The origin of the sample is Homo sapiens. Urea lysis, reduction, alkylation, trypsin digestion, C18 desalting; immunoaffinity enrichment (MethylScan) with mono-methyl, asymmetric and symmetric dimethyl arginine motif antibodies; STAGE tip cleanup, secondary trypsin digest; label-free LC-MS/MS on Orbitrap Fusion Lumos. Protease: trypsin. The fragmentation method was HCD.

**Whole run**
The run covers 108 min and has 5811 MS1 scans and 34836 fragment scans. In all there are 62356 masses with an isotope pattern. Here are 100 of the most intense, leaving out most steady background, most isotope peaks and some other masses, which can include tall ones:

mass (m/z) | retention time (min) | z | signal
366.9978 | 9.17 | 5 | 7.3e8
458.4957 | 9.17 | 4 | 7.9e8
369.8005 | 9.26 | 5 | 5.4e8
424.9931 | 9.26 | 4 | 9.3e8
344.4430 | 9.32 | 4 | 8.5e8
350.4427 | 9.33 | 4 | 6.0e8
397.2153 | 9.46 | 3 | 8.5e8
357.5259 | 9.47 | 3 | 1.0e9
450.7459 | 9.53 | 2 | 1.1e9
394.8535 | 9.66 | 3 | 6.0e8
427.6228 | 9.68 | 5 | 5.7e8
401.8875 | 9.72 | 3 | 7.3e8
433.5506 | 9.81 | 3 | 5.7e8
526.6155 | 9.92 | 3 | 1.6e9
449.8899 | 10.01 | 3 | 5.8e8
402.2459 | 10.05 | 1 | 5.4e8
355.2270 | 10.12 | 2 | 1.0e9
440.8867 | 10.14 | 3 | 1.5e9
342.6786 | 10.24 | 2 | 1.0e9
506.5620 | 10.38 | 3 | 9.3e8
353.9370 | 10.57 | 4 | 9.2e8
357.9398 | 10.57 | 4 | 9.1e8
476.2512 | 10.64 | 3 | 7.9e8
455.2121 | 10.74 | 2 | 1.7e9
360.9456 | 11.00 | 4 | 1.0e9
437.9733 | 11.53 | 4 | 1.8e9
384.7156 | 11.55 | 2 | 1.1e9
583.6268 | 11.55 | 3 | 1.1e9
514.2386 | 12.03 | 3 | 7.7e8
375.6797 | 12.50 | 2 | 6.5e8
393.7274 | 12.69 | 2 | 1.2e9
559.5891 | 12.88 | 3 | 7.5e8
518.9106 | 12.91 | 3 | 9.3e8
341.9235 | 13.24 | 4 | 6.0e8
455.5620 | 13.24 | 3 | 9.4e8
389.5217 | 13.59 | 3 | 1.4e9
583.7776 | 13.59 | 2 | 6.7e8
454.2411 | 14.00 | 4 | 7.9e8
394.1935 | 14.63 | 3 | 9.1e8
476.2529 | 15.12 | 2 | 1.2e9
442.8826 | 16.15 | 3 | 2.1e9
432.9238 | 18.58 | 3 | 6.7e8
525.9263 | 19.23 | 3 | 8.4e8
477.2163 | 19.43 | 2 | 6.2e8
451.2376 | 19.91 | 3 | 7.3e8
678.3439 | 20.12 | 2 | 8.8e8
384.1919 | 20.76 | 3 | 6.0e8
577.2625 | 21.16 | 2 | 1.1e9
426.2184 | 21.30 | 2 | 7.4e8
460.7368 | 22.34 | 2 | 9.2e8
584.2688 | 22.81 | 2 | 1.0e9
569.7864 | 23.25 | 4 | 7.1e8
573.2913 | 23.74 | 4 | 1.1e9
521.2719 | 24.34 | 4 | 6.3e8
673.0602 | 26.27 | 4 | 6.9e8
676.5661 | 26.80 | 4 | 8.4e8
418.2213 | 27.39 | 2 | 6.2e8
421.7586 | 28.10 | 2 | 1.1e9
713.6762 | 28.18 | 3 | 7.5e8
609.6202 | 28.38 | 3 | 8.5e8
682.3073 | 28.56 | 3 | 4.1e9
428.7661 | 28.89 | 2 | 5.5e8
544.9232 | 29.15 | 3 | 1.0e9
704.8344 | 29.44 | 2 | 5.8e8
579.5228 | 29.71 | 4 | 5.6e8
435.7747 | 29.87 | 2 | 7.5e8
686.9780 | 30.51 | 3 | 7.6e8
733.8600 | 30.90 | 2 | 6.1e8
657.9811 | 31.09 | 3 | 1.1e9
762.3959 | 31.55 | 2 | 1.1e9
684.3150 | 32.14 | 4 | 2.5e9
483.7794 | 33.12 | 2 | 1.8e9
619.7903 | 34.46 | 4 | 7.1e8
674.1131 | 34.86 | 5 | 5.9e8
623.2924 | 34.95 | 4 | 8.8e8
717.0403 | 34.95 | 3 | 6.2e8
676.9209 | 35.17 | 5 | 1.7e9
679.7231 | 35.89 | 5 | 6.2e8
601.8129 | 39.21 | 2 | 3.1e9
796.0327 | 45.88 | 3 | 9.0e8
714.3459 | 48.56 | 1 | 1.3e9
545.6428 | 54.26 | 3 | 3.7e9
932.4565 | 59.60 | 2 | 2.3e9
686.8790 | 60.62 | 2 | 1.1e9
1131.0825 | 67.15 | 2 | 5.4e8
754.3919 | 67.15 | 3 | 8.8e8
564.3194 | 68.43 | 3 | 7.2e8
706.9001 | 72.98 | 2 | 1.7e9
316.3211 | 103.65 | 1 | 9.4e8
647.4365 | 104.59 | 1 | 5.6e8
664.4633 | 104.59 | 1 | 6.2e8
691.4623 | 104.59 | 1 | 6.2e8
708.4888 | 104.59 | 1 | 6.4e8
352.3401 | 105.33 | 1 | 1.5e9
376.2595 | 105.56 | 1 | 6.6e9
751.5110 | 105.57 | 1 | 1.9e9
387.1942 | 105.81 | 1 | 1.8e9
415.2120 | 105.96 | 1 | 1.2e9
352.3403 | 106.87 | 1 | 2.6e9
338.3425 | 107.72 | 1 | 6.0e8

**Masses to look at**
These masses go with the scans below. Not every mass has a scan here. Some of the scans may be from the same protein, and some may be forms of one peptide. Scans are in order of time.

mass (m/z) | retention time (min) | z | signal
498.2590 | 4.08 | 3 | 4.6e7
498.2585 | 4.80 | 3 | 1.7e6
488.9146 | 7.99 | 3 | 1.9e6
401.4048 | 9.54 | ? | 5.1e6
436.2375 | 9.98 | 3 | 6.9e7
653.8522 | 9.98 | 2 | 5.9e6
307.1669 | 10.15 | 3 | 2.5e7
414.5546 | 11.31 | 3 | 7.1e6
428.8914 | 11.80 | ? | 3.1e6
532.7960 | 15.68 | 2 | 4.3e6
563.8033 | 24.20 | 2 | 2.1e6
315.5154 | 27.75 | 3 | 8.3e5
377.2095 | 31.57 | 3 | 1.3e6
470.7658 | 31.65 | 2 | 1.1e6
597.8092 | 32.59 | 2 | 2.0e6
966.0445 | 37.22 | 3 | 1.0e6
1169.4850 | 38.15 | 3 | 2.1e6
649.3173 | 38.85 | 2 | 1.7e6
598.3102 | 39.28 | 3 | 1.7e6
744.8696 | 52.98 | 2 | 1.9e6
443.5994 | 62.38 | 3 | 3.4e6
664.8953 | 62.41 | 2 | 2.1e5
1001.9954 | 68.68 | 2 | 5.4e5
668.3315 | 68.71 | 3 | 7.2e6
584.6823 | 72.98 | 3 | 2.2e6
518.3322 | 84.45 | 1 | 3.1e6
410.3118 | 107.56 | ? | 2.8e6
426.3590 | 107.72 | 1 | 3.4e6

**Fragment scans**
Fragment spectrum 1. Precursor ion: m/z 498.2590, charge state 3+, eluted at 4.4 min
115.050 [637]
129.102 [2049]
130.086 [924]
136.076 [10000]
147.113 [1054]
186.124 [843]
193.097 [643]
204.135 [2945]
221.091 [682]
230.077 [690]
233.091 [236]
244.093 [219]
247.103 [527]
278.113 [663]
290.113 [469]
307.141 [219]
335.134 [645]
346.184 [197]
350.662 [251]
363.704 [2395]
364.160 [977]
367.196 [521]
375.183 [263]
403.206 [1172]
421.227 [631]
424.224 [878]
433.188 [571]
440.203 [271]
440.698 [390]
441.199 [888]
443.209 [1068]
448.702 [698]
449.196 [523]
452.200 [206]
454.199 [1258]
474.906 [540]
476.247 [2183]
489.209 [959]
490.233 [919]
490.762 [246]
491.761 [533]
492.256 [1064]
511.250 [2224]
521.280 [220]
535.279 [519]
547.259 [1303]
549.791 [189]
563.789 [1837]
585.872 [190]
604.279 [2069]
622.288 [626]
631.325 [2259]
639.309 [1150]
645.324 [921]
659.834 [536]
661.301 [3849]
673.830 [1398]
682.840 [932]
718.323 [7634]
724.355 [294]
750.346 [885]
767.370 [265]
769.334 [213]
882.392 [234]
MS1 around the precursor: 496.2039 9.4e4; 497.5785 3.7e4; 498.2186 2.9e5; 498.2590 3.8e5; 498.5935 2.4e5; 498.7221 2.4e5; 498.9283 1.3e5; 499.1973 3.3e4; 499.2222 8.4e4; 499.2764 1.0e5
Assignment: AR[Dimethyl]GR[Dimethyl]GGDQQSGYGK
Probability correct: 80%
Protein: Isoform 3 of Heterogeneous nuclear ribonucleoprotein D0 (HNRNPD, Q14103-3), if the peptide is right
Fragment matches: 136.076 -> Y immonium | 204.135 -> y2+ | 363.704 -> b7++ | 511.250 -> y5+ | 129.102 -> y1-H2O+ | 563.789 -> b11++ | 673.830 -> b13++ | 639.309 -> y6+ | 492.256 -> prec-H2O+++ | 147.113 -> y1+ | 130.086 -> y1-NH3+ | 645.324 -> b12++ | 750.346 -> y7-NH3+ | 424.224 -> y4+ | 186.124 -> y2-H2O+ | 230.077 -> int(GGD) | 221.091 -> int(GY) | 278.113 -> int(GYG) | 193.097 -> int(GY-CO) | 115.050 -> int(GG) | 622.288 -> y6-NH3+ | 433.188 -> y8-NH3++ | 491.761 -> b9++ | 367.196 -> y3+ | 535.279 -> b10++ | 767.370 -> y7+ | 375.183 -> y7-H2O++ | 882.392 -> y8+ | 244.093 -> int(DQ)

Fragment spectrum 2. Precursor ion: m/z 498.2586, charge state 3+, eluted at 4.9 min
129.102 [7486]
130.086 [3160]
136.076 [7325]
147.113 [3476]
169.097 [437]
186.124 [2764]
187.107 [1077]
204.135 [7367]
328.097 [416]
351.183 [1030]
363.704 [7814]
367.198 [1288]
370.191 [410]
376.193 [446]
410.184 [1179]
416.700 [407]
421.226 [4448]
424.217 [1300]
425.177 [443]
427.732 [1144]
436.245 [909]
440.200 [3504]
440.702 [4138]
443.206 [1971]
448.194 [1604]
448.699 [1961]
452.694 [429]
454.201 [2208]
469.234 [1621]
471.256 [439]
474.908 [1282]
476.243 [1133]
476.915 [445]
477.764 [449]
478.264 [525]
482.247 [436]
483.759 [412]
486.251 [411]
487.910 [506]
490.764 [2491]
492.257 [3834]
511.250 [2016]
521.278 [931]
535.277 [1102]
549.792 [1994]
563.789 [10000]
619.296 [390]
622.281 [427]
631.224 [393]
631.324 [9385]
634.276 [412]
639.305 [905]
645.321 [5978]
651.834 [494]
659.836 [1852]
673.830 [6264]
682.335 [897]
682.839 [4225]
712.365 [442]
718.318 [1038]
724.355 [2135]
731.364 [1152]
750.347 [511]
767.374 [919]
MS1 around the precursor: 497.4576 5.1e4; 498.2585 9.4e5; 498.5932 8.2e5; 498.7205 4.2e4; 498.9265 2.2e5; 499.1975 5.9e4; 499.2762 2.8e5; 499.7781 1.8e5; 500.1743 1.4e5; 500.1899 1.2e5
Assignment: AR[Dimethyl]GR[Dimethyl]GGDQQSGYGK
Probability correct: 80%
Protein: Isoform 3 of Heterogeneous nuclear ribonucleoprotein D0 (HNRNPD, Q14103-3), if the peptide is right
Fragment matches: 563.789 -> b11++ | 363.704 -> b7++ | 129.102 -> y1-H2O+ | 204.135 -> y2+ | 136.076 -> Y immonium | 673.830 -> b13++ | 645.321 -> b12++ | 492.257 -> prec-H2O+++ | 147.113 -> y1+ | 130.086 -> y1-NH3+ | 186.124 -> y2-H2O+ | 511.250 -> y5+ | 424.217 -> y4+ | 367.198 -> y3+ | 427.732 -> b8++ | 535.277 -> b10++ | 187.107 -> y2-NH3+ | 767.374 -> y7+ | 639.305 -> y6+ | 750.347 -> y7-NH3+ | 622.281 -> y6-NH3+ | 619.296 -> y12++

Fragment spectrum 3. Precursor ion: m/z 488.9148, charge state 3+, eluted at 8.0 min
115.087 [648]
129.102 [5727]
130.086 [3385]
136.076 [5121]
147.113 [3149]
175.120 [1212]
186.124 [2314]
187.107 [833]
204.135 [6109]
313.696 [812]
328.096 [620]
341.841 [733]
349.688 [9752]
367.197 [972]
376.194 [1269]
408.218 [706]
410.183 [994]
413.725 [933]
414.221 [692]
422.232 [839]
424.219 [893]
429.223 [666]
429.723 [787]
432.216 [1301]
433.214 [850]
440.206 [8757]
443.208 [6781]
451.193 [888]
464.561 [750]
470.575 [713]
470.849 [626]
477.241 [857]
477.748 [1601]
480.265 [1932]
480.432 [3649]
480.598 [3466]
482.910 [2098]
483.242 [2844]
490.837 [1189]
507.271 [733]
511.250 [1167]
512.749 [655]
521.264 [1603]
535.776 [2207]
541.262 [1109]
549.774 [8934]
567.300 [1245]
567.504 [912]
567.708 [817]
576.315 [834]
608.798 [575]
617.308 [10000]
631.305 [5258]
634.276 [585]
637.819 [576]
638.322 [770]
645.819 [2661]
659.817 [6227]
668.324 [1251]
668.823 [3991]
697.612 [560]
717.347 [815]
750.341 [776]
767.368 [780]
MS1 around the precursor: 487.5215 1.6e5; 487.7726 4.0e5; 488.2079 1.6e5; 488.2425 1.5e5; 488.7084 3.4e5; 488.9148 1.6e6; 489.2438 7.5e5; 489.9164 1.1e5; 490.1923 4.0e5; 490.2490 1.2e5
Assignment: ARGR[Dimethyl]GGDQQSGYGK
Probability correct: 45%
Competing matches: AR[Dimethyl]GRGGDQQSGYGK (confidence 40%)
Protein: Isoform 3 of Heterogeneous nuclear ribonucleoprotein D0 (HNRNPD, Q14103-3)
Fragment matches for the first candidate: 349.688 -> b7++ | 549.774 -> b11++ | 659.817 -> b13++ | 204.135 -> y2+ | 129.102 -> y1-H2O+ | 631.305 -> b12++ | 136.076 -> Y immonium | 130.086 -> y1-NH3+ | 147.113 -> y1+ | 483.242 -> prec-NH3+++ | 186.124 -> y2-H2O+ | 482.910 -> prec-H2O+++ | 521.264 -> b10++ | 477.748 -> b9++ | 511.250 -> y5+ | 541.262 -> b11-NH3++ | 367.197 -> y3+ | 424.219 -> y4+ | 187.107 -> y2-NH3+ | 767.368 -> y7+ | 750.341 -> y7-NH3+ | 512.749 -> b10-NH3++

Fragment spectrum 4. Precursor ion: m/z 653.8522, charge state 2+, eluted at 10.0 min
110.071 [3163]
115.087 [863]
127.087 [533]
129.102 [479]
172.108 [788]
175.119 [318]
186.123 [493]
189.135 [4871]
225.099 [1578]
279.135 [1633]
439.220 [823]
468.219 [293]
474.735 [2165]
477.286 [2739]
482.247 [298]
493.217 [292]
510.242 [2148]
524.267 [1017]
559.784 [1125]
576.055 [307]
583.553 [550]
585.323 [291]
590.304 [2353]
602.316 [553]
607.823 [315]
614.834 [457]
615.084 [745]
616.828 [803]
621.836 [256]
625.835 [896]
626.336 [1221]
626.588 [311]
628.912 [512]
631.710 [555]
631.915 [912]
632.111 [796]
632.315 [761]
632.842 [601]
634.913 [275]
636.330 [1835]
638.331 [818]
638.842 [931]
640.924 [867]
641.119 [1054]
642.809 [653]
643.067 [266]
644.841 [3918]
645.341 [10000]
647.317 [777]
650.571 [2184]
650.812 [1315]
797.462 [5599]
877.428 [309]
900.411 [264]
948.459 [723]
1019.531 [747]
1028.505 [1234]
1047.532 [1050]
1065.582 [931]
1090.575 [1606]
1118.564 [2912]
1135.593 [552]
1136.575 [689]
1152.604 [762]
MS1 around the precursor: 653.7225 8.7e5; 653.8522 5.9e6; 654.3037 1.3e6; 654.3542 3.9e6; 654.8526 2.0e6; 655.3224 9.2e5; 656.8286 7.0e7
Assignment: HSERPGAAAAVAR[Methyl]
Probability correct: 99%
Protein: Cell death regulator Aven (AVEN, Q9NQS1)
Fragment matches: 645.341 -> prec-NH3++ | 797.462 -> y9+ | 189.135 -> y1+ | 644.841 -> prec-H2O++ | 110.071 -> H immonium | 1118.564 -> b12+ | 477.286 -> y10++ | 474.735 -> b10++ | 510.242 -> b4+ | 1090.575 -> a12+ | 225.099 -> b2+ | 559.784 -> b12++ | 1047.532 -> b11+ | 524.267 -> b11++ | 1065.582 -> y11-NH3+ | 439.220 -> b9++ | 172.108 -> y1-NH3+ | 1152.604 -> y12-NH3+ | 1019.531 -> a11+ | 948.459 -> b10+ | 877.428 -> b9+ | 482.247 -> a4+ | 493.217 -> b4-NH3+ | 585.323 -> y12++

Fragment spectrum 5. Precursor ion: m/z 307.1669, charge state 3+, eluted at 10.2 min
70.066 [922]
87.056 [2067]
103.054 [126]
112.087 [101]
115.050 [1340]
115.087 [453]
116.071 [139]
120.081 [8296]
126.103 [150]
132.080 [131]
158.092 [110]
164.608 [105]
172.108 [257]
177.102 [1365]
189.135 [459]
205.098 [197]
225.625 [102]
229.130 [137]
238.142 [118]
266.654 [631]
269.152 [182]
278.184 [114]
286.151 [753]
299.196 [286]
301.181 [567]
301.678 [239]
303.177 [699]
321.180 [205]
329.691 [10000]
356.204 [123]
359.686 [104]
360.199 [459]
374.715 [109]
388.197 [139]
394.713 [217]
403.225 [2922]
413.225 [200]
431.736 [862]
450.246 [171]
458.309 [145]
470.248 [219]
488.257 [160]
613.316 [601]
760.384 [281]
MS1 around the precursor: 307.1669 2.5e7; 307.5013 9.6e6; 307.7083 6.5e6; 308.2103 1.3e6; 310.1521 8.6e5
Assignment: R[Dimethyl]GGGGGAGFR
Probability correct: 25%
Protein: Nanos homolog 3 (NANOS3, P60323), if the peptide is right
Fragment matches: 120.081 -> F immonium | 470.248 -> b6+ | 413.225 -> b5+ | 450.246 -> y4+ | 356.204 -> b4+ | 158.092 -> y1-NH3+ | 225.625 -> y4++ | 112.087 -> R-NH3 immonium

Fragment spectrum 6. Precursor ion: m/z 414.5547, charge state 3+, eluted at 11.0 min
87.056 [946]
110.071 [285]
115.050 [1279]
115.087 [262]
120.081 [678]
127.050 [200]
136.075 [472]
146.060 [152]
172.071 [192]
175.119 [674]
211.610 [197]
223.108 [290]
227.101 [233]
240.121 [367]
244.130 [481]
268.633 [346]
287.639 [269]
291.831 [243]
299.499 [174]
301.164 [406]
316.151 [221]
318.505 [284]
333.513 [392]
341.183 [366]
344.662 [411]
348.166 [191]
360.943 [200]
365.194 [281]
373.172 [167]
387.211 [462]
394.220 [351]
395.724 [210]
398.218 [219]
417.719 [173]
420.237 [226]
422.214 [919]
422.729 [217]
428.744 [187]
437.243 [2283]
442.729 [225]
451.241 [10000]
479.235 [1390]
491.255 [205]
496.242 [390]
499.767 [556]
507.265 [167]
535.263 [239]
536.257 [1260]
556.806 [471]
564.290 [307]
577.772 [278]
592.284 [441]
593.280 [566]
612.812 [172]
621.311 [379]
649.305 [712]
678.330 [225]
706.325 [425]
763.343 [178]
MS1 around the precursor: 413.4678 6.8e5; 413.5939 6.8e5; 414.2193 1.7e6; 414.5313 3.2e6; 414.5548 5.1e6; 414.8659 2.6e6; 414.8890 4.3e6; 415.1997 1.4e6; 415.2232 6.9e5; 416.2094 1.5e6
Assignment: GGFGRGR[Dimethyl]GQPPQ
Probability correct: 15%
Competing matches: GGFGR[Dimethyl]GRGQPPQ (confidence 15%)
Protein: Small ribosomal subunit protein eS10 (RPS10, P46783), if the peptide is right
Fragment matches for the first candidate: 451.241 -> b9++ | 115.050 -> b2+ | 87.056 -> a2+ | 120.081 -> F immonium | 499.767 -> b10++ | 244.130 -> y2+ | 387.211 -> b8++ | 341.183 -> y3+ | 227.101 -> y2-NH3+ | 442.729 -> b9-NH3++ | 491.255 -> b10-NH3++

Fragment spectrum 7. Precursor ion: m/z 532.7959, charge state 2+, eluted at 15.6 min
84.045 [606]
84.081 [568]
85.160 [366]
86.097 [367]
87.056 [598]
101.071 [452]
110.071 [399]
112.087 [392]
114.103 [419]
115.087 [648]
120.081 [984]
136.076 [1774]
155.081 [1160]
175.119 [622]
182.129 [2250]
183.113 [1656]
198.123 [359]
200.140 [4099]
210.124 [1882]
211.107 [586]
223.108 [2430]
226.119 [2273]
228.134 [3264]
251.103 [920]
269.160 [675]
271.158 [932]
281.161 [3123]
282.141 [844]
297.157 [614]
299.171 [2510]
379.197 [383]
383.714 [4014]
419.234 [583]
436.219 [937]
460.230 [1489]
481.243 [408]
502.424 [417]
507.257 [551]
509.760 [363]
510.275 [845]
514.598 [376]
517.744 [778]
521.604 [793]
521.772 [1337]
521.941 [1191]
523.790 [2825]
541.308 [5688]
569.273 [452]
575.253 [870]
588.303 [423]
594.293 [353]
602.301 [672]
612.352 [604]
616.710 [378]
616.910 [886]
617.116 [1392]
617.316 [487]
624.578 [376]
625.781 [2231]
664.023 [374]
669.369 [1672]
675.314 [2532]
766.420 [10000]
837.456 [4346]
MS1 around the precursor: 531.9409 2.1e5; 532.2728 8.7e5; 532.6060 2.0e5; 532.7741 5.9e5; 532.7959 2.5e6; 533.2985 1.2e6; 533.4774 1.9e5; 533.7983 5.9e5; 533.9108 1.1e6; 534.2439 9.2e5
Assignment: QVAPGAPSAPR[Methyl]
Probability correct: 99%
Protein: Protein LSM14 homolog A (LSM14A, Q8ND56)
Fragment matches: 766.420 -> y8+ | 541.308 -> y5+ | 837.456 -> y9+ | 200.140 -> a2+ | 383.714 -> y8++ | 228.134 -> b2+ | 281.161 -> b3-H2O+ | 523.790 -> prec-H2O++ | 299.171 -> b3+ | 226.119 -> int(APG) | 210.124 -> b2-H2O+ | 669.369 -> y7+ | 155.081 -> int(PG) | 436.219 -> b5-NH3+ | 271.158 -> y5++ | 282.141 -> b3-NH3+ | 269.160 -> y2-NH3+ | 297.157 -> int(APGA) | 84.045 -> Q-NH3 immonium | 612.352 -> y6+ | 211.107 -> b2-NH3+ | 419.234 -> y9++ | 507.257 -> b6-NH3+ | 101.071 -> a1+ | 481.243 -> int(PGAPSA) | 379.197 -> b4-NH3+

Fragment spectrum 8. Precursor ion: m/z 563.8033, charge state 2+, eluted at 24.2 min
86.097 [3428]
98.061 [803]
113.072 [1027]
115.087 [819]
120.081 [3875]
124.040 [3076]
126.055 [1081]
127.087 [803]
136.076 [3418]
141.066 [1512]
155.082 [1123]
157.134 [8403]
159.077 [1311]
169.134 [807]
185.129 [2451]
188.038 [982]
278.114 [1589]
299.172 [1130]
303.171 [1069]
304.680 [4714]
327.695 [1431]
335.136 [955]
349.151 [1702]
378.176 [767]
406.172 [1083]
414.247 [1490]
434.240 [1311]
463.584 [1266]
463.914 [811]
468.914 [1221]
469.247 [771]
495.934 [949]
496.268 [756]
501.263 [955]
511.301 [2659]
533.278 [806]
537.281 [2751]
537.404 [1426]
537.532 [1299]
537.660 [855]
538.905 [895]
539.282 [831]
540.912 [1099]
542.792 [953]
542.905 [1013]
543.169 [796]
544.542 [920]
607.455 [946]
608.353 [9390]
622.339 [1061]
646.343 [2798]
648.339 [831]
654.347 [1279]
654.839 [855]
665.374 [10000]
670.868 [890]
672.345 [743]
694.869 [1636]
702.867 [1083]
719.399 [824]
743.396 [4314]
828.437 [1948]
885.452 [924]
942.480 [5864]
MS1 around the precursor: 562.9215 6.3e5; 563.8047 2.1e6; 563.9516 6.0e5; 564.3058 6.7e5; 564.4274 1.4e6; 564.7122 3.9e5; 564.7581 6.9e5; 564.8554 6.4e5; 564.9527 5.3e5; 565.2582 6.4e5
Assignment: LANYAKYQR
Probability correct: 90%
Protein: Ceramide synthase 5 (CERS5, Q8N5B7)
Fragment matches: 665.374 -> y5+ | 157.134 -> a2+ | 942.480 -> y7+ | 86.097 -> L/I immonium | 136.076 -> Y immonium | 185.129 -> b2+ | 828.437 -> y6+ | 349.151 -> int(ANY) | 299.172 -> b3+ | 533.278 -> b5+

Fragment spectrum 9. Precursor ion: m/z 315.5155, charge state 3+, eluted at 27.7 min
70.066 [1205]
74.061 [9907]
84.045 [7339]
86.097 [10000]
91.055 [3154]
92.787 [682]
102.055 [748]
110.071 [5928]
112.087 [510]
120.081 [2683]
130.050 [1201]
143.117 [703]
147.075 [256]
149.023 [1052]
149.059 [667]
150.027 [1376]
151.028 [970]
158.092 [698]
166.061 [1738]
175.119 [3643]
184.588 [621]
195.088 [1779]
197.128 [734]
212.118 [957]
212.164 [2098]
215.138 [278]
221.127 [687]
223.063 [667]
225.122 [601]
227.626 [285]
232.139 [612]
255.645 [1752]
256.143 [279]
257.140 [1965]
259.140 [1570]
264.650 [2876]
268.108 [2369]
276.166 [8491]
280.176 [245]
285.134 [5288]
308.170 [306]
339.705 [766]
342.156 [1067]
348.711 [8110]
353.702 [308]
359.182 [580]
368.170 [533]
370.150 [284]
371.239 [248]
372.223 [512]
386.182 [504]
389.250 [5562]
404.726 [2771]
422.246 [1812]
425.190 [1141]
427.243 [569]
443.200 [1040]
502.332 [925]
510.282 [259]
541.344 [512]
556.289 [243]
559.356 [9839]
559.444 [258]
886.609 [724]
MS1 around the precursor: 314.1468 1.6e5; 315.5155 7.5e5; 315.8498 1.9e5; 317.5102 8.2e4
Assignment: TFHGLLTR
Probability correct: 99%
Protein: Carabin (TBC1D10C, Q8IV04)
Fragment matches: 86.097 -> L/I immonium | 74.061 -> a1+ | 559.356 -> y5+ | 276.166 -> y2+ | 348.711 -> y6++ | 110.071 -> H immonium | 389.250 -> y3+ | 285.134 -> int(FH) | 175.119 -> y1+ | 120.081 -> F immonium | 257.140 -> int(FH-CO) | 422.246 -> y7++ | 195.088 -> int(HG) | 259.140 -> y2-NH3+ | 425.190 -> b4-H2O+ | 342.156 -> int(FHG) | 443.200 -> b4+ | 502.332 -> y4+ | 339.705 -> y6-H2O++ | 197.128 -> int(LT-H2O) | 158.092 -> y1-NH3+ | 221.127 -> a2+ | 184.588 -> b3-H2O++ | 368.170 -> b3-H2O+ | 372.223 -> y3-NH3+ | 541.344 -> y5-H2O+ | 112.087 -> R-NH3 immonium | 386.182 -> b3+ | 308.170 -> int(HGL) | 215.138 -> int(LT) | 371.239 -> y3-H2O+ | 556.289 -> b5+

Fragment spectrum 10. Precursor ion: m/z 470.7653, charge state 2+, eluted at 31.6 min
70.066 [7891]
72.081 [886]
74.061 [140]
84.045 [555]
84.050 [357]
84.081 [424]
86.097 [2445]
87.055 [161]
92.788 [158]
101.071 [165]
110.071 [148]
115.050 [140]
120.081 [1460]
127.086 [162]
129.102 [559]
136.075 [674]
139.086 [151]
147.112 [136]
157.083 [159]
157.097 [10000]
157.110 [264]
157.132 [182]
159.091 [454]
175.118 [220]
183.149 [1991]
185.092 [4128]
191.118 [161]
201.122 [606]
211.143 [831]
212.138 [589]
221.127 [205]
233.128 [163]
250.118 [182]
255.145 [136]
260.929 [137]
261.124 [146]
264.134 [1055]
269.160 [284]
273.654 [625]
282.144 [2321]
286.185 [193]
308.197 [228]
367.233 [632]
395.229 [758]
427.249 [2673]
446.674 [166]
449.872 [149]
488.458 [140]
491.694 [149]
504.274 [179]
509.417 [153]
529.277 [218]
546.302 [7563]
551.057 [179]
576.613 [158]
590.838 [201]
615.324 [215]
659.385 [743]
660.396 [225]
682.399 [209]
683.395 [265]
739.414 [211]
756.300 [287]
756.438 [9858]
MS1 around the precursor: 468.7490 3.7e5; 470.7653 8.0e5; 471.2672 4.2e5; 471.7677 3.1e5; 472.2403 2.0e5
Assignment: SPPIPYPR[Methyl]
Probability correct: 95%
Protein: BCL-6 corepressor (BCOR, Q6W2J9)
Fragment matches: 157.097 -> a2+ | 756.438 -> y6+ | 70.066 -> P immonium | 546.302 -> y4+ | 185.092 -> b2+ | 427.249 -> y7++ | 86.097 -> L/I immonium | 282.144 -> b3+ | 183.149 -> int(PI-CO) | 264.134 -> b3-H2O+ | 211.143 -> int(PI) | 395.229 -> b4+ | 659.385 -> y5+ | 136.075 -> Y immonium | 367.233 -> a4+ | 273.654 -> y4++ | 269.160 -> y2-NH3+ | 308.197 -> int(PPI) | 529.277 -> y4-NH3+ | 739.414 -> y6-NH3+ | 286.185 -> y2+ | 233.128 -> int(PY-CO) | 261.124 -> int(PY)

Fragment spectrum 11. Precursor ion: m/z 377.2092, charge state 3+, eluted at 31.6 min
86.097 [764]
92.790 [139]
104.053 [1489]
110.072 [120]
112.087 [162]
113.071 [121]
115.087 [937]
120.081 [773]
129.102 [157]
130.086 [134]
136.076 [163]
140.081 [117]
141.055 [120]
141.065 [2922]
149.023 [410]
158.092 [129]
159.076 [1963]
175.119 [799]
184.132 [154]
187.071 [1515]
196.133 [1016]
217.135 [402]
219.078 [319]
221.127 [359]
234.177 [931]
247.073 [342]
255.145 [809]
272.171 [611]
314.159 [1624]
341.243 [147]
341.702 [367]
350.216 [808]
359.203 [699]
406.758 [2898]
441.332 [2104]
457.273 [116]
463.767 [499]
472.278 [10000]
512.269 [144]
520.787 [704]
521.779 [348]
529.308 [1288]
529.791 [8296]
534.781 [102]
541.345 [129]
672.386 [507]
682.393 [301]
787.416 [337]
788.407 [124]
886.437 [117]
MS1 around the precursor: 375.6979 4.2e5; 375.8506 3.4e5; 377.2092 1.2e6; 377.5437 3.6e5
Assignment: ADMLR[Methyl]GLSPR
Probability correct: 95%
Protein: Nuclear receptor corepressor 2 (NCOR2, Q9Y618)
Fragment matches: 472.278 -> y8++ | 529.791 -> y9++ | 406.758 -> y7++ | 159.076 -> a2+ | 187.071 -> b2+ | 104.053 -> M immonium | 529.308 -> y5+ | 255.145 -> y2-NH3+ | 350.216 -> y6++ | 175.119 -> y1+ | 86.097 -> L/I immonium | 520.787 -> y9-H2O++ | 359.203 -> y3+ | 272.171 -> y2+ | 463.767 -> y8-NH3++ | 341.702 -> y6-NH3++ | 247.073 -> int(DM) | 219.078 -> int(DM-CO) | 682.393 -> y6-NH3+ | 112.087 -> R-NH3 immonium | 158.092 -> y1-NH3+

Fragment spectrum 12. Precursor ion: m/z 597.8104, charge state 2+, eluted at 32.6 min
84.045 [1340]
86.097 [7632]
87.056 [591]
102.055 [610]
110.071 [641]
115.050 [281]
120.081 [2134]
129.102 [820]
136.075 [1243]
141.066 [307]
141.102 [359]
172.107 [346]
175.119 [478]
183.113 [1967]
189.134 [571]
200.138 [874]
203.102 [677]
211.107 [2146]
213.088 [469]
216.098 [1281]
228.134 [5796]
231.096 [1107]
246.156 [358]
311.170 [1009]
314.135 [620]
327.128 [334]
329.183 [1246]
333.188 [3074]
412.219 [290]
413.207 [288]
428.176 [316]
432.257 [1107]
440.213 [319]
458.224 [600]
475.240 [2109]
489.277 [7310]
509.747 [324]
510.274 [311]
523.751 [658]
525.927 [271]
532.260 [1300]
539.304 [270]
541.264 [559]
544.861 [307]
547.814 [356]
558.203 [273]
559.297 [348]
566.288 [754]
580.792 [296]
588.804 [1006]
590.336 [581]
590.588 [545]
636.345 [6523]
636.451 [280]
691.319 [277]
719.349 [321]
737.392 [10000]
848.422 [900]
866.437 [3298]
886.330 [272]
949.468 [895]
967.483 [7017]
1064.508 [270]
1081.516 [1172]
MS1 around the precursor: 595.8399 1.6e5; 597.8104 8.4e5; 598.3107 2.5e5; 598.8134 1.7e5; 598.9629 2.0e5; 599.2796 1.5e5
Assignment: LNTETFGVSGR[Methyl]
Probability correct: 99%
Protein: Protein LSM14 homolog B (LSM14B, Q9BX40)
Fragment matches: 737.392 -> y7+ | 86.097 -> L/I immonium | 489.277 -> y5+ | 967.483 -> y9+ | 636.345 -> y6+ | 228.134 -> b2+ | 866.437 -> y8+ | 333.188 -> y3+ | 211.107 -> b2-NH3+ | 120.081 -> F immonium | 475.240 -> y9-H2O++ | 84.045 -> E-H2O immonium | 532.260 -> y10-H2O++ | 216.098 -> int(NT) | 329.183 -> b3+ | 1081.516 -> y10+ | 231.096 -> int(TE) | 432.257 -> y4+ | 311.170 -> b3-H2O+ | 588.804 -> prec-H2O++ | 848.422 -> y8-H2O+ | 949.468 -> b9+ | 200.138 -> a2+ | 203.102 -> int(TE-CO) | 102.055 -> E immonium | 458.224 -> b4+ | 87.056 -> N immonium | 189.134 -> y1+ | 541.264 -> y10++ | 213.088 -> int(TE-H2O) | 246.156 -> y2+ | 172.107 -> y1-NH3+ | 440.213 -> b4-H2O+ | 1064.508 -> y10-NH3+

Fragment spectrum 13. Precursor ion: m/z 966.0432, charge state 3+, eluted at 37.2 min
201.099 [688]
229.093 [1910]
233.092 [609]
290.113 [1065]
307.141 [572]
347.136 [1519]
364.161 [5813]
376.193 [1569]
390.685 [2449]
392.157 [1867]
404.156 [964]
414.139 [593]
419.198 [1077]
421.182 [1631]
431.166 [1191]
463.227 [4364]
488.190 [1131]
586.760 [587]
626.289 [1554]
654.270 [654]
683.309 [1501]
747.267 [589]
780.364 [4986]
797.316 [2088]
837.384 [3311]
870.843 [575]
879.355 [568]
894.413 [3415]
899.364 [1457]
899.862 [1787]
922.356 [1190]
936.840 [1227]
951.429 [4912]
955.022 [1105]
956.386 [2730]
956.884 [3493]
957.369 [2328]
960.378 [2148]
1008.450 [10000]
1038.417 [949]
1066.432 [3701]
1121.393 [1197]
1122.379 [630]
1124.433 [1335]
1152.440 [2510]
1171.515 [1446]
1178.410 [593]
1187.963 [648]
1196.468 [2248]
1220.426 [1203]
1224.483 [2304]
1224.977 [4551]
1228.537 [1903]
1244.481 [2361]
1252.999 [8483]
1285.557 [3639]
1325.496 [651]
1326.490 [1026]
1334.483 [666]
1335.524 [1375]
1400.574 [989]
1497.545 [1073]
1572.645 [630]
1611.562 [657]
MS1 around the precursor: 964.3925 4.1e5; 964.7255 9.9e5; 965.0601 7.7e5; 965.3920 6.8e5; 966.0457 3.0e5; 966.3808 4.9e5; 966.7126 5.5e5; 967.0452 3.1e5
Assignment: GGGGYGGSGDGYNGFGNDGGYGGGGPGYSGGSR and a sodium ion in place of a proton (+21.982 Da), position not fixed by the fragments
Probability correct: 90%
Protein: Heterogeneous nuclear ribonucleoprotein A1 (HNRNPA1, P09651)
Fragment matches: 1008.450 -> y12+ | 1252.999 -> y28++ | 364.161 -> a5+ | 780.364 -> y8+ | 951.429 -> y11+ | 1224.977 -> y27++ isotope | 463.227 -> y5+ | 1066.432 -> y23++ | 1285.557 -> y15+ | 956.884 -> y21++ isotope | 894.413 -> y10+ | 837.384 -> y9+ | 956.386 -> y21++ | 1152.440 -> y25++ | 390.685 -> y8++ | 1244.481 -> y28-NH3++ | 1224.483 -> y27++ | 960.378 -> prec-NH3+++ | 797.316 -> y18++ | 229.093 -> b4+ | 1228.537 -> y14+ | 392.157 -> b5+ | 899.862 -> y20++ isotope | 376.193 -> y4+ | 626.289 -> y6+ | 683.309 -> y7+ | 899.364 -> y20++ | 1171.515 -> y13+ | 431.166 -> b6-H2O+ | 488.190 -> b7-H2O+ | 419.198 -> y9++ | 201.099 -> a4+ | 1611.562 -> b18+ | 747.267 -> b10-H2O+ | 870.843 -> y19++

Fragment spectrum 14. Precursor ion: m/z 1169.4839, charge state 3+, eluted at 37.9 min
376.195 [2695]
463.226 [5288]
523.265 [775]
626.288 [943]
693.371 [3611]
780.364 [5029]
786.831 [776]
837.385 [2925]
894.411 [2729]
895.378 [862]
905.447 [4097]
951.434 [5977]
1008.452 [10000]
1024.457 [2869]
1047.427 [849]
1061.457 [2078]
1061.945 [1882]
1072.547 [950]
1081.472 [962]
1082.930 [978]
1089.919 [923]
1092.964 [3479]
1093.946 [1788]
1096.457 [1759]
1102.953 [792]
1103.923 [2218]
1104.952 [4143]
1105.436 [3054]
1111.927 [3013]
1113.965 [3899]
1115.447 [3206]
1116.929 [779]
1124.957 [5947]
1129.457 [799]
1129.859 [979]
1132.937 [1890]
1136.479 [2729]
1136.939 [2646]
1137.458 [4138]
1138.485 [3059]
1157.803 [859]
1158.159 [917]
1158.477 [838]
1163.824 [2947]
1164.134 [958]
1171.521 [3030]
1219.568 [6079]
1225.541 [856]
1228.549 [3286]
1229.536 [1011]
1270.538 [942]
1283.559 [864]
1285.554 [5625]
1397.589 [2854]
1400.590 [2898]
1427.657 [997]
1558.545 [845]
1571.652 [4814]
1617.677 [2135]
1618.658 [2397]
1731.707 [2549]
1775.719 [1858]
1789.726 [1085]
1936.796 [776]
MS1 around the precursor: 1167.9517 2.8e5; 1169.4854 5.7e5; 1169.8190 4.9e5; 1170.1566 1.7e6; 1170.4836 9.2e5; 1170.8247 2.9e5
Relative to scan 13, the neutral mass is about 610.32 Da heavier. The peaks in common include that scan's y8+, y9+, y10+, y11+, y12+, y13+, y14+ and y15+.
Assignment: GGFGGSR[Methyl]GGGGYGGSGDGYNGFGNDGGYGGGGPGYSGGSR
Probability correct: 99%
Protein: Heterogeneous nuclear ribonucleoprotein A1 (HNRNPA1, P09651)
Fragment matches: 1008.452 -> y12+ | 951.434 -> y11+ | 1285.554 -> y15+ | 463.226 -> y5+ | 780.364 -> y8+ | 1571.652 -> y18+ | 1228.549 -> y14+ | 1138.485 -> b14+ | 1171.521 -> y13+ | 1163.824 -> prec-NH3+++ | 837.385 -> y9+ | 1400.590 -> y16+ | 1024.457 -> b12+ | 1397.589 -> b17+ | 894.411 -> y10+ | 376.195 -> y4+ | 1731.707 -> b20+ | 1617.677 -> b19+ | 1132.937 -> y25-NH3++ | 1775.719 -> y20+ | 1081.472 -> b13+ | 626.288 -> y6+ | 1225.541 -> b15+ | 1102.953 -> b25-NH3++

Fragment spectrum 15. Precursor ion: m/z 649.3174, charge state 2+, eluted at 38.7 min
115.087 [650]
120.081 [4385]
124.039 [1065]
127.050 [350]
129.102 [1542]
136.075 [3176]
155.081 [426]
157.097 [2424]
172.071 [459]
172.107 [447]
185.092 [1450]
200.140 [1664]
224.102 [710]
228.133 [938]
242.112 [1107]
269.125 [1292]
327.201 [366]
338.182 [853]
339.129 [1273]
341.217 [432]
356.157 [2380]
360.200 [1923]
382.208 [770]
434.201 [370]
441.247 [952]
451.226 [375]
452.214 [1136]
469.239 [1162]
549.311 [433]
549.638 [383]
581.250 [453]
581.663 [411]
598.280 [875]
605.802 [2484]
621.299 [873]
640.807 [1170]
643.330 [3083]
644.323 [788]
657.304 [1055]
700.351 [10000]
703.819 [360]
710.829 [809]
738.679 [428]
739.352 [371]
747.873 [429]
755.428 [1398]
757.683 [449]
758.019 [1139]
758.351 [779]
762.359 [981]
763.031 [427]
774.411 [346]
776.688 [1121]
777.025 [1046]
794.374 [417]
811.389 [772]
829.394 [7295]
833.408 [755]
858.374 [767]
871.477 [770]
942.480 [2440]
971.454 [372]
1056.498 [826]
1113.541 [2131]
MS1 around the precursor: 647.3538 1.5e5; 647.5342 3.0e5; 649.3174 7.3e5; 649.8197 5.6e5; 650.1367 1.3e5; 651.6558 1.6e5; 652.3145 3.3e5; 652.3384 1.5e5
Assignment: SPGNLEGPWGGGR[Methyl]
Probability correct: 99%
Protein: Putative GTP-binding protein 6 (GTPBP6, O43824)
Fragment matches: 700.351 -> y7+ | 829.394 -> y8+ | 643.330 -> y6+ | 605.802 -> y12++ | 942.480 -> y9+ | 157.097 -> a2+ | 356.157 -> b4+ | 1113.541 -> y11+ | 360.200 -> y4+ | 200.140 -> int(NL-CO) | 185.092 -> b2+ | 269.125 -> int(PGN) | 339.129 -> b4-NH3+ | 640.807 -> prec-NH3++ | 469.239 -> b5+ | 452.214 -> b5-NH3+ | 242.112 -> b3+ | 441.247 -> a5+ | 228.133 -> int(NL) | 598.280 -> b6+ | 811.389 -> y8-H2O+ | 382.208 -> int(PGNL) | 224.102 -> b3-H2O+ | 172.071 -> int(GN) | 581.250 -> b6-NH3+ | 172.107 -> y1-NH3+ | 155.081 -> int(PG) | 451.226 -> b5-H2O+

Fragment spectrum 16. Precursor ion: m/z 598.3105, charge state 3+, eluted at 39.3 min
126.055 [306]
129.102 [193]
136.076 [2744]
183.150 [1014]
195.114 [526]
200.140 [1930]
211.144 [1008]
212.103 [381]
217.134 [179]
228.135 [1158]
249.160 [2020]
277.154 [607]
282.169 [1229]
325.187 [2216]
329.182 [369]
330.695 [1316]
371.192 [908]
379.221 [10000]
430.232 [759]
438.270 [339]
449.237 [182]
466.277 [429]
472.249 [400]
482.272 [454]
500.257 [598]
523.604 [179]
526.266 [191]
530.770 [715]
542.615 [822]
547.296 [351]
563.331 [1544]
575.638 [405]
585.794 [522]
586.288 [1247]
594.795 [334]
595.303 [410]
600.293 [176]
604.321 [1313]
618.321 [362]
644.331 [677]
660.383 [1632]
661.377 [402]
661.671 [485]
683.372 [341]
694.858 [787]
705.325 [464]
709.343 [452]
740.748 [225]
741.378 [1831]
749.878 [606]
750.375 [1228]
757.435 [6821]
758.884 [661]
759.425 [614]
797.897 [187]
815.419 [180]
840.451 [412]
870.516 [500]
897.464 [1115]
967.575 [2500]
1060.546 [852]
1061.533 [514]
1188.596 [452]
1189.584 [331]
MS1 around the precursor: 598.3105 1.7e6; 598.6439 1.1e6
Assignment: YLQTVQYGVHGNFPR[Methyl]
Probability correct: 99%
Protein: Helicase-like transcription factor (HLTF, Q14527)
Fragment matches: 136.076 -> Y immonium | 249.160 -> a2+ | 741.378 -> y6+ | 604.321 -> y5+ | 586.288 -> b10-H2O++ | 750.375 -> y13-NH3++ | 897.464 -> y8+ | 371.192 -> y6++ | 1060.546 -> y9+ | 694.858 -> y12++ | 530.770 -> y9++ | 644.331 -> y11++ | 758.884 -> y13++ | 277.154 -> b2+ | 749.878 -> y13-H2O++ | 1188.596 -> y10+ | 840.451 -> y7+ | 595.303 -> b10++ | 329.182 -> int(QTV) | 547.296 -> y4+ | 594.795 -> y10++ | 1189.584 -> b10+ | 449.237 -> y8++ | 815.419 -> y14++ | 217.134 -> y3++

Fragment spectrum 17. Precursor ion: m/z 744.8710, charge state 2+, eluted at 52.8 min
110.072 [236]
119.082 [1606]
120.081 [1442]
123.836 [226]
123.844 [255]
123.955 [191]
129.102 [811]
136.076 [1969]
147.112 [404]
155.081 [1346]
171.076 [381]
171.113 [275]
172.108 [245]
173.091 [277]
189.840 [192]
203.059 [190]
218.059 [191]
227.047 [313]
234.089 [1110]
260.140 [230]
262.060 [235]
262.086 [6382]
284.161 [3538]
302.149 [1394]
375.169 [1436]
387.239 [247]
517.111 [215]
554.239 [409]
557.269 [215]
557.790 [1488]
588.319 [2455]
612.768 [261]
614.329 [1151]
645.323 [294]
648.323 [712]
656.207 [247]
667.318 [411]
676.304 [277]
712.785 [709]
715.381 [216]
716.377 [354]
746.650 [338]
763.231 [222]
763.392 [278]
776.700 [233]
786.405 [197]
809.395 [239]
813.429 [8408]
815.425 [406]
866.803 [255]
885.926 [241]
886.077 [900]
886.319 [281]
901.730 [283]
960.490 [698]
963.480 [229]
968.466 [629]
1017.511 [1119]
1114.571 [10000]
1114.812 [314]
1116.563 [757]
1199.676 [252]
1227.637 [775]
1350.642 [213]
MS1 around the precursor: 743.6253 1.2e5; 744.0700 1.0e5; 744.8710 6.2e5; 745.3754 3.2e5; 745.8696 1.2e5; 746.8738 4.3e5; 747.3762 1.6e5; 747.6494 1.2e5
Assignment: TC[Carbamidomethyl]LPGFPGAPC[Carbamidomethyl]AIK
Probability correct: 99%
Protein: Host cell factor 1 (HCFC1, P51610)
Fragment matches: 1114.571 -> y11+ | 813.429 -> y8+ | 262.086 -> b2+ | 588.319 -> y5+ | 557.790 -> y11++ | 120.081 -> F immonium | 375.169 -> b3+ | 302.149 -> int(PGF) | 155.081 -> int(PG) | 614.329 -> y12++ | 1017.511 -> y10+ | 234.089 -> a2+ | 129.102 -> y1-H2O+ | 1227.637 -> y12+ | 960.490 -> y9+ | 554.239 -> int(PGAPC[Carbamidomethyl]A) | 147.112 -> y1+ | 716.377 -> y7+ | 676.304 -> b6+

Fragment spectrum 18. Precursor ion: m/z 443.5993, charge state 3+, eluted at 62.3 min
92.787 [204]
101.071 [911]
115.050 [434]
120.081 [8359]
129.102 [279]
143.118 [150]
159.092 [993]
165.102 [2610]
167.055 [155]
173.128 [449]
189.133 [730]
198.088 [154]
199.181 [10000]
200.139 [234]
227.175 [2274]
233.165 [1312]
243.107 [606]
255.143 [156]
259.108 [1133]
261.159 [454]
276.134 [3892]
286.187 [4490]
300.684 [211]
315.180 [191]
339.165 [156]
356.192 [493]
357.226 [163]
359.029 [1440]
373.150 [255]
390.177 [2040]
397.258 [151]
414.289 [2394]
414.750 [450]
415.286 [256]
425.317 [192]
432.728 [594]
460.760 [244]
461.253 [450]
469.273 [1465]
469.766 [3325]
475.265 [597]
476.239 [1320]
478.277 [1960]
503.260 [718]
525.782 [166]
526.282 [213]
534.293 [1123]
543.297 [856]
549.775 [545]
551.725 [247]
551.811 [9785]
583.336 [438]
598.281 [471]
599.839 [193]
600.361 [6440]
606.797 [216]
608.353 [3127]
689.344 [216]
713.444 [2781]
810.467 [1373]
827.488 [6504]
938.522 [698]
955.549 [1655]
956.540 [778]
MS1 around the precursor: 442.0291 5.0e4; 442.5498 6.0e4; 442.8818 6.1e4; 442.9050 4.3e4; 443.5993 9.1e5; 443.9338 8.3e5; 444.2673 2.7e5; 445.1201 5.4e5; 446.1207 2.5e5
Assignment: LLFQNLWKPR[Methyl]
Probability correct: 99%
Protein: Eukaryotic translation initiation factor 4E type 2 (EIF4E2, O60573)
Fragment matches: 199.181 -> a2+ | 551.811 -> y8++ | 120.081 -> F immonium | 827.488 -> y6+ | 600.361 -> y4+ | 286.187 -> y2+ | 276.134 -> int(FQ) | 469.766 -> y7-NH3++ | 608.353 -> y9++ | 713.444 -> y5+ | 227.175 -> b2+ | 390.177 -> int(FQN) | 478.277 -> y7++ | 955.549 -> y7+ | 810.467 -> y6-NH3+ | 233.165 -> int(LF-CO) | 159.092 -> W immonium | 101.071 -> Q immonium | 543.297 -> y8-NH3++ | 189.133 -> y1+ | 503.260 -> int(LFQN) | 938.522 -> y7-NH3+ | 243.107 -> int(QN) | 356.192 -> int(QNL) | 261.159 -> int(LF) | 583.336 -> y4-NH3+ | 300.684 -> y4++ | 599.839 -> y9-NH3++ | 315.180 -> int(WK) | 357.226 -> y5++ | 397.258 -> y3-NH3+

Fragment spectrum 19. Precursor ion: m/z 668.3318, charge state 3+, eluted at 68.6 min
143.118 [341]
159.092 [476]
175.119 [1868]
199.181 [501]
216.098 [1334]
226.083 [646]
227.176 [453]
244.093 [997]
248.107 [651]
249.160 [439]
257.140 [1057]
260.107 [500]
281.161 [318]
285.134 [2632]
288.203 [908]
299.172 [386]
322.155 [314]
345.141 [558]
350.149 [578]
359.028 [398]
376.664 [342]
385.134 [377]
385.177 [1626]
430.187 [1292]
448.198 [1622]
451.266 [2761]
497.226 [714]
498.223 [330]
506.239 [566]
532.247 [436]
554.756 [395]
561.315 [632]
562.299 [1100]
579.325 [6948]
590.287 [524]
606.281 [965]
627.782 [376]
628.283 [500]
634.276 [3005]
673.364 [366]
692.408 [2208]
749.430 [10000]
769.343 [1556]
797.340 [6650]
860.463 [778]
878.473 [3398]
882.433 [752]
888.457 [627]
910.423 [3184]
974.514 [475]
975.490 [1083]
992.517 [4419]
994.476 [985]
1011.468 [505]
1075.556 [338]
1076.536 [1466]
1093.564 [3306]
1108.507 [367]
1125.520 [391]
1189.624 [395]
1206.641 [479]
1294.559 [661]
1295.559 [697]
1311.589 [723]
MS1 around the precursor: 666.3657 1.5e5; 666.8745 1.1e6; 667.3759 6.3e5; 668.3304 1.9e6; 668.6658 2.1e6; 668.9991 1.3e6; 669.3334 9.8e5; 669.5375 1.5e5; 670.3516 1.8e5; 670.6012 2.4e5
Assignment: HFYWYLTNEGIQYLR
Probability correct: 99%
Protein: Small ribosomal subunit protein eS10 (RPS10, P46783)
Fragment matches: 749.430 -> y6+ | 579.325 -> y4+ | 797.340 -> b5+ | 992.517 -> y8+ | 878.473 -> y7+ | 1093.564 -> y9+ | 910.423 -> b6+ | 634.276 -> b4+ | 451.266 -> y3+ | 285.134 -> b2+ | 692.408 -> y5+ | 175.119 -> y1+ | 448.198 -> b3+ | 769.343 -> a5+ | 1076.536 -> y9-NH3+ | 216.098 -> int(TN) | 430.187 -> b3-H2O+ | 562.299 -> y4-NH3+ | 975.490 -> y8-NH3+ | 257.140 -> a2+ | 244.093 -> int(NE) | 606.281 -> a4+ | 288.203 -> y2+ | 860.463 -> y7-H2O+ | 882.433 -> a6+ | 1311.589 -> b10+ | 1295.559 -> b10-NH3+ isotope | 1294.559 -> b10-NH3+ | 226.083 -> int(NE-H2O) | 561.315 -> y4-H2O+ | 350.149 -> int(YW) | 506.239 -> b7++ | 345.141 -> int(TNE) | 1011.468 -> b7+ | 628.283 -> b9++ isotope | 1206.641 -> y10+ | 159.092 -> W immonium | 974.514 -> y8-H2O+ | 1189.624 -> y10-NH3+ | 1125.520 -> b8+ | 299.172 -> int(GIQ) | 627.782 -> b9++ | 1075.556 -> y9-H2O+ | 322.155 -> int(YW-CO)

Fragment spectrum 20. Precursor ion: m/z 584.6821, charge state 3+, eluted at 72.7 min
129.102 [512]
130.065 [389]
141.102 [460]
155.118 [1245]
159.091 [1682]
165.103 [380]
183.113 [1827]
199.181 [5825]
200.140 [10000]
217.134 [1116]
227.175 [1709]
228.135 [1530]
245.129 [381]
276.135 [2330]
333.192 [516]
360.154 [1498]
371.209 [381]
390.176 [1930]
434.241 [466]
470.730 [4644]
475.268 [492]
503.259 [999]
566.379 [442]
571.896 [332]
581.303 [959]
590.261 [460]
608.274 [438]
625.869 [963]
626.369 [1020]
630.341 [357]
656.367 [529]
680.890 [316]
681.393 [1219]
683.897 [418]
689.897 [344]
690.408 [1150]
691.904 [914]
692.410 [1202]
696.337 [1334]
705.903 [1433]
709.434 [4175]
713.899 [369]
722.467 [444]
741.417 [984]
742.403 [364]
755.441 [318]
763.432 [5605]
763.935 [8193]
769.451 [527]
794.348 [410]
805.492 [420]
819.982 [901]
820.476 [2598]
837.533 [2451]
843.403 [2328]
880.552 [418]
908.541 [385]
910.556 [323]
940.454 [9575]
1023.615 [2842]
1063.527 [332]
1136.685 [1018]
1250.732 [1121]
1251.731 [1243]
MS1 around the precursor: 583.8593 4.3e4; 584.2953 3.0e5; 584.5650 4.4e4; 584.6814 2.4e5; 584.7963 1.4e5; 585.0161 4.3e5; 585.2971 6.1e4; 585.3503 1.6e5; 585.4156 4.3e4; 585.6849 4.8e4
Against scan 18, this peptide measures about 423.25 Da heavier. The peaks in common include scan 18's b2+. Shifted by that mass, divided by the ion's charge: that scan's y2+ to 709.434 (y6+ here), y4+ to 1023.615 (y8+ here), y5+ to 1136.685 (y9+ here), y6+ to 1250.732 (y10+ here), y7++ to 689.897 (y11++ here).
Assignment: LLFQNLWKPR[Methyl]LNVP
Probability correct: 99%
Protein: Eukaryotic translation initiation factor 4E type 2 (EIF4E2, O60573)
Fragment matches: 763.935 -> y12++ isotope | 199.181 -> a2+ | 763.432 -> y12++ | 709.434 -> y6+ | 1023.615 -> y8+ | 837.533 -> y7+ | 390.176 -> int(FQN) | 227.175 -> b2+ | 159.091 -> W immonium | 1251.731 -> y10+ isotope | 681.393 -> y11-NH3++ | 692.410 -> y6-NH3+ | 1250.732 -> y10+ | 626.369 -> y10++ isotope | 1136.685 -> y9+ | 503.259 -> int(LFQN) | 625.869 -> y10++ | 819.982 -> y13++ | 769.451 -> b12++ | 689.897 -> y11++

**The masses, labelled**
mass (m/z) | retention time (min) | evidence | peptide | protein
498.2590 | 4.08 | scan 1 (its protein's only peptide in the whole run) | AR[Dimethyl]GR[Dimethyl]GGDQQSGYGK (uncertain) | HNRNPD, if the peptide is right (rests on one peptide)
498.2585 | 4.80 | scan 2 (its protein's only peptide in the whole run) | AR[Dimethyl]GR[Dimethyl]GGDQQSGYGK (uncertain) | HNRNPD, if the peptide is right (rests on one peptide)
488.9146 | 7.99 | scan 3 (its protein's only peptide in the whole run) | ARGR[Dimethyl]GGDQQSGYGK (site uncertain) | HNRNPD (rests on one peptide)
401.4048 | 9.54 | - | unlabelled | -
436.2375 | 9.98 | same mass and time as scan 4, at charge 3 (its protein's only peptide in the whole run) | HSERPGAAAAVAR[Methyl] | AVEN (rests on one peptide)
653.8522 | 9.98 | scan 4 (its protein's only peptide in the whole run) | HSERPGAAAAVAR[Methyl] | AVEN (rests on one peptide)
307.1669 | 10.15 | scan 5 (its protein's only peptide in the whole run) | R[Dimethyl]GGGGGAGFR (only a guess) | NANOS3, if the peptide is right (rests on one peptide)
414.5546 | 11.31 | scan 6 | GGFGRGR[Dimethyl]GQPPQ (only a guess) | RPS10, if the peptide is right
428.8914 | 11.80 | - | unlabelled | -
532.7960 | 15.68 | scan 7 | QVAPGAPSAPR[Methyl] | LSM14A
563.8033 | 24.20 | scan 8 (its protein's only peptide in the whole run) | LANYAKYQR | CERS5 (rests on one peptide)
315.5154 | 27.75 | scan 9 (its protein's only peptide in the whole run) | TFHGLLTR | TBC1D10C (rests on one peptide)
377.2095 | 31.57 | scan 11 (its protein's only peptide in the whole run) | ADMLR[Methyl]GLSPR | NCOR2 (rests on one peptide)
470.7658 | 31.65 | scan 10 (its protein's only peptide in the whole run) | SPPIPYPR[Methyl] | BCOR (rests on one peptide)
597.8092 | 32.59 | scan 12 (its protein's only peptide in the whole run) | LNTETFGVSGR[Methyl] | LSM14B (rests on one peptide)
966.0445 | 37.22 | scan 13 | GGGGYGGSGDGYNGFGNDGGYGGGGPGYSGGSR, carrying a sodium ion in place of a proton (+21.982 Da) at an undetermined site | HNRNPA1
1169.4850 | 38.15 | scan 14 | GGFGGSR[Methyl]GGGGYGGSGDGYNGFGNDGGYGGGGPGYSGGSR | HNRNPA1
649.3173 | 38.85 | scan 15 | SPGNLEGPWGGGR[Methyl] | GTPBP6
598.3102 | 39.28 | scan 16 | YLQTVQYGVHGNFPR[Methyl] | HLTF
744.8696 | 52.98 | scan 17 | TC[Carbamidomethyl]LPGFPGAPC[Carbamidomethyl]AIK | HCFC1
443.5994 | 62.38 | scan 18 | LLFQNLWKPR[Methyl] | EIF4E2
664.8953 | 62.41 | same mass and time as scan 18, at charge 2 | LLFQNLWKPR[Methyl] | EIF4E2
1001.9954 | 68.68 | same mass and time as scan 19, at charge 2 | HFYWYLTNEGIQYLR | RPS10
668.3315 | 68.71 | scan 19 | HFYWYLTNEGIQYLR | RPS10
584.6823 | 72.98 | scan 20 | LLFQNLWKPR[Methyl]LNVP | EIF4E2
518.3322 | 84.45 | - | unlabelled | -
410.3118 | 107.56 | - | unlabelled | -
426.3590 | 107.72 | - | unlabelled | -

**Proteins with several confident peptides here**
- Scans 13 and 14: 2 peptides of Heterogeneous nuclear ribonucleoprotein A1 (HNRNPA1, P09651). These scans cover residues 226-265 of its 372 residues.
- Scans 18 and 20: 2 peptides of Eukaryotic translation initiation factor 4E type 2 (EIF4E2, O60573). These scans cover residues 232-245 of its 245 residues.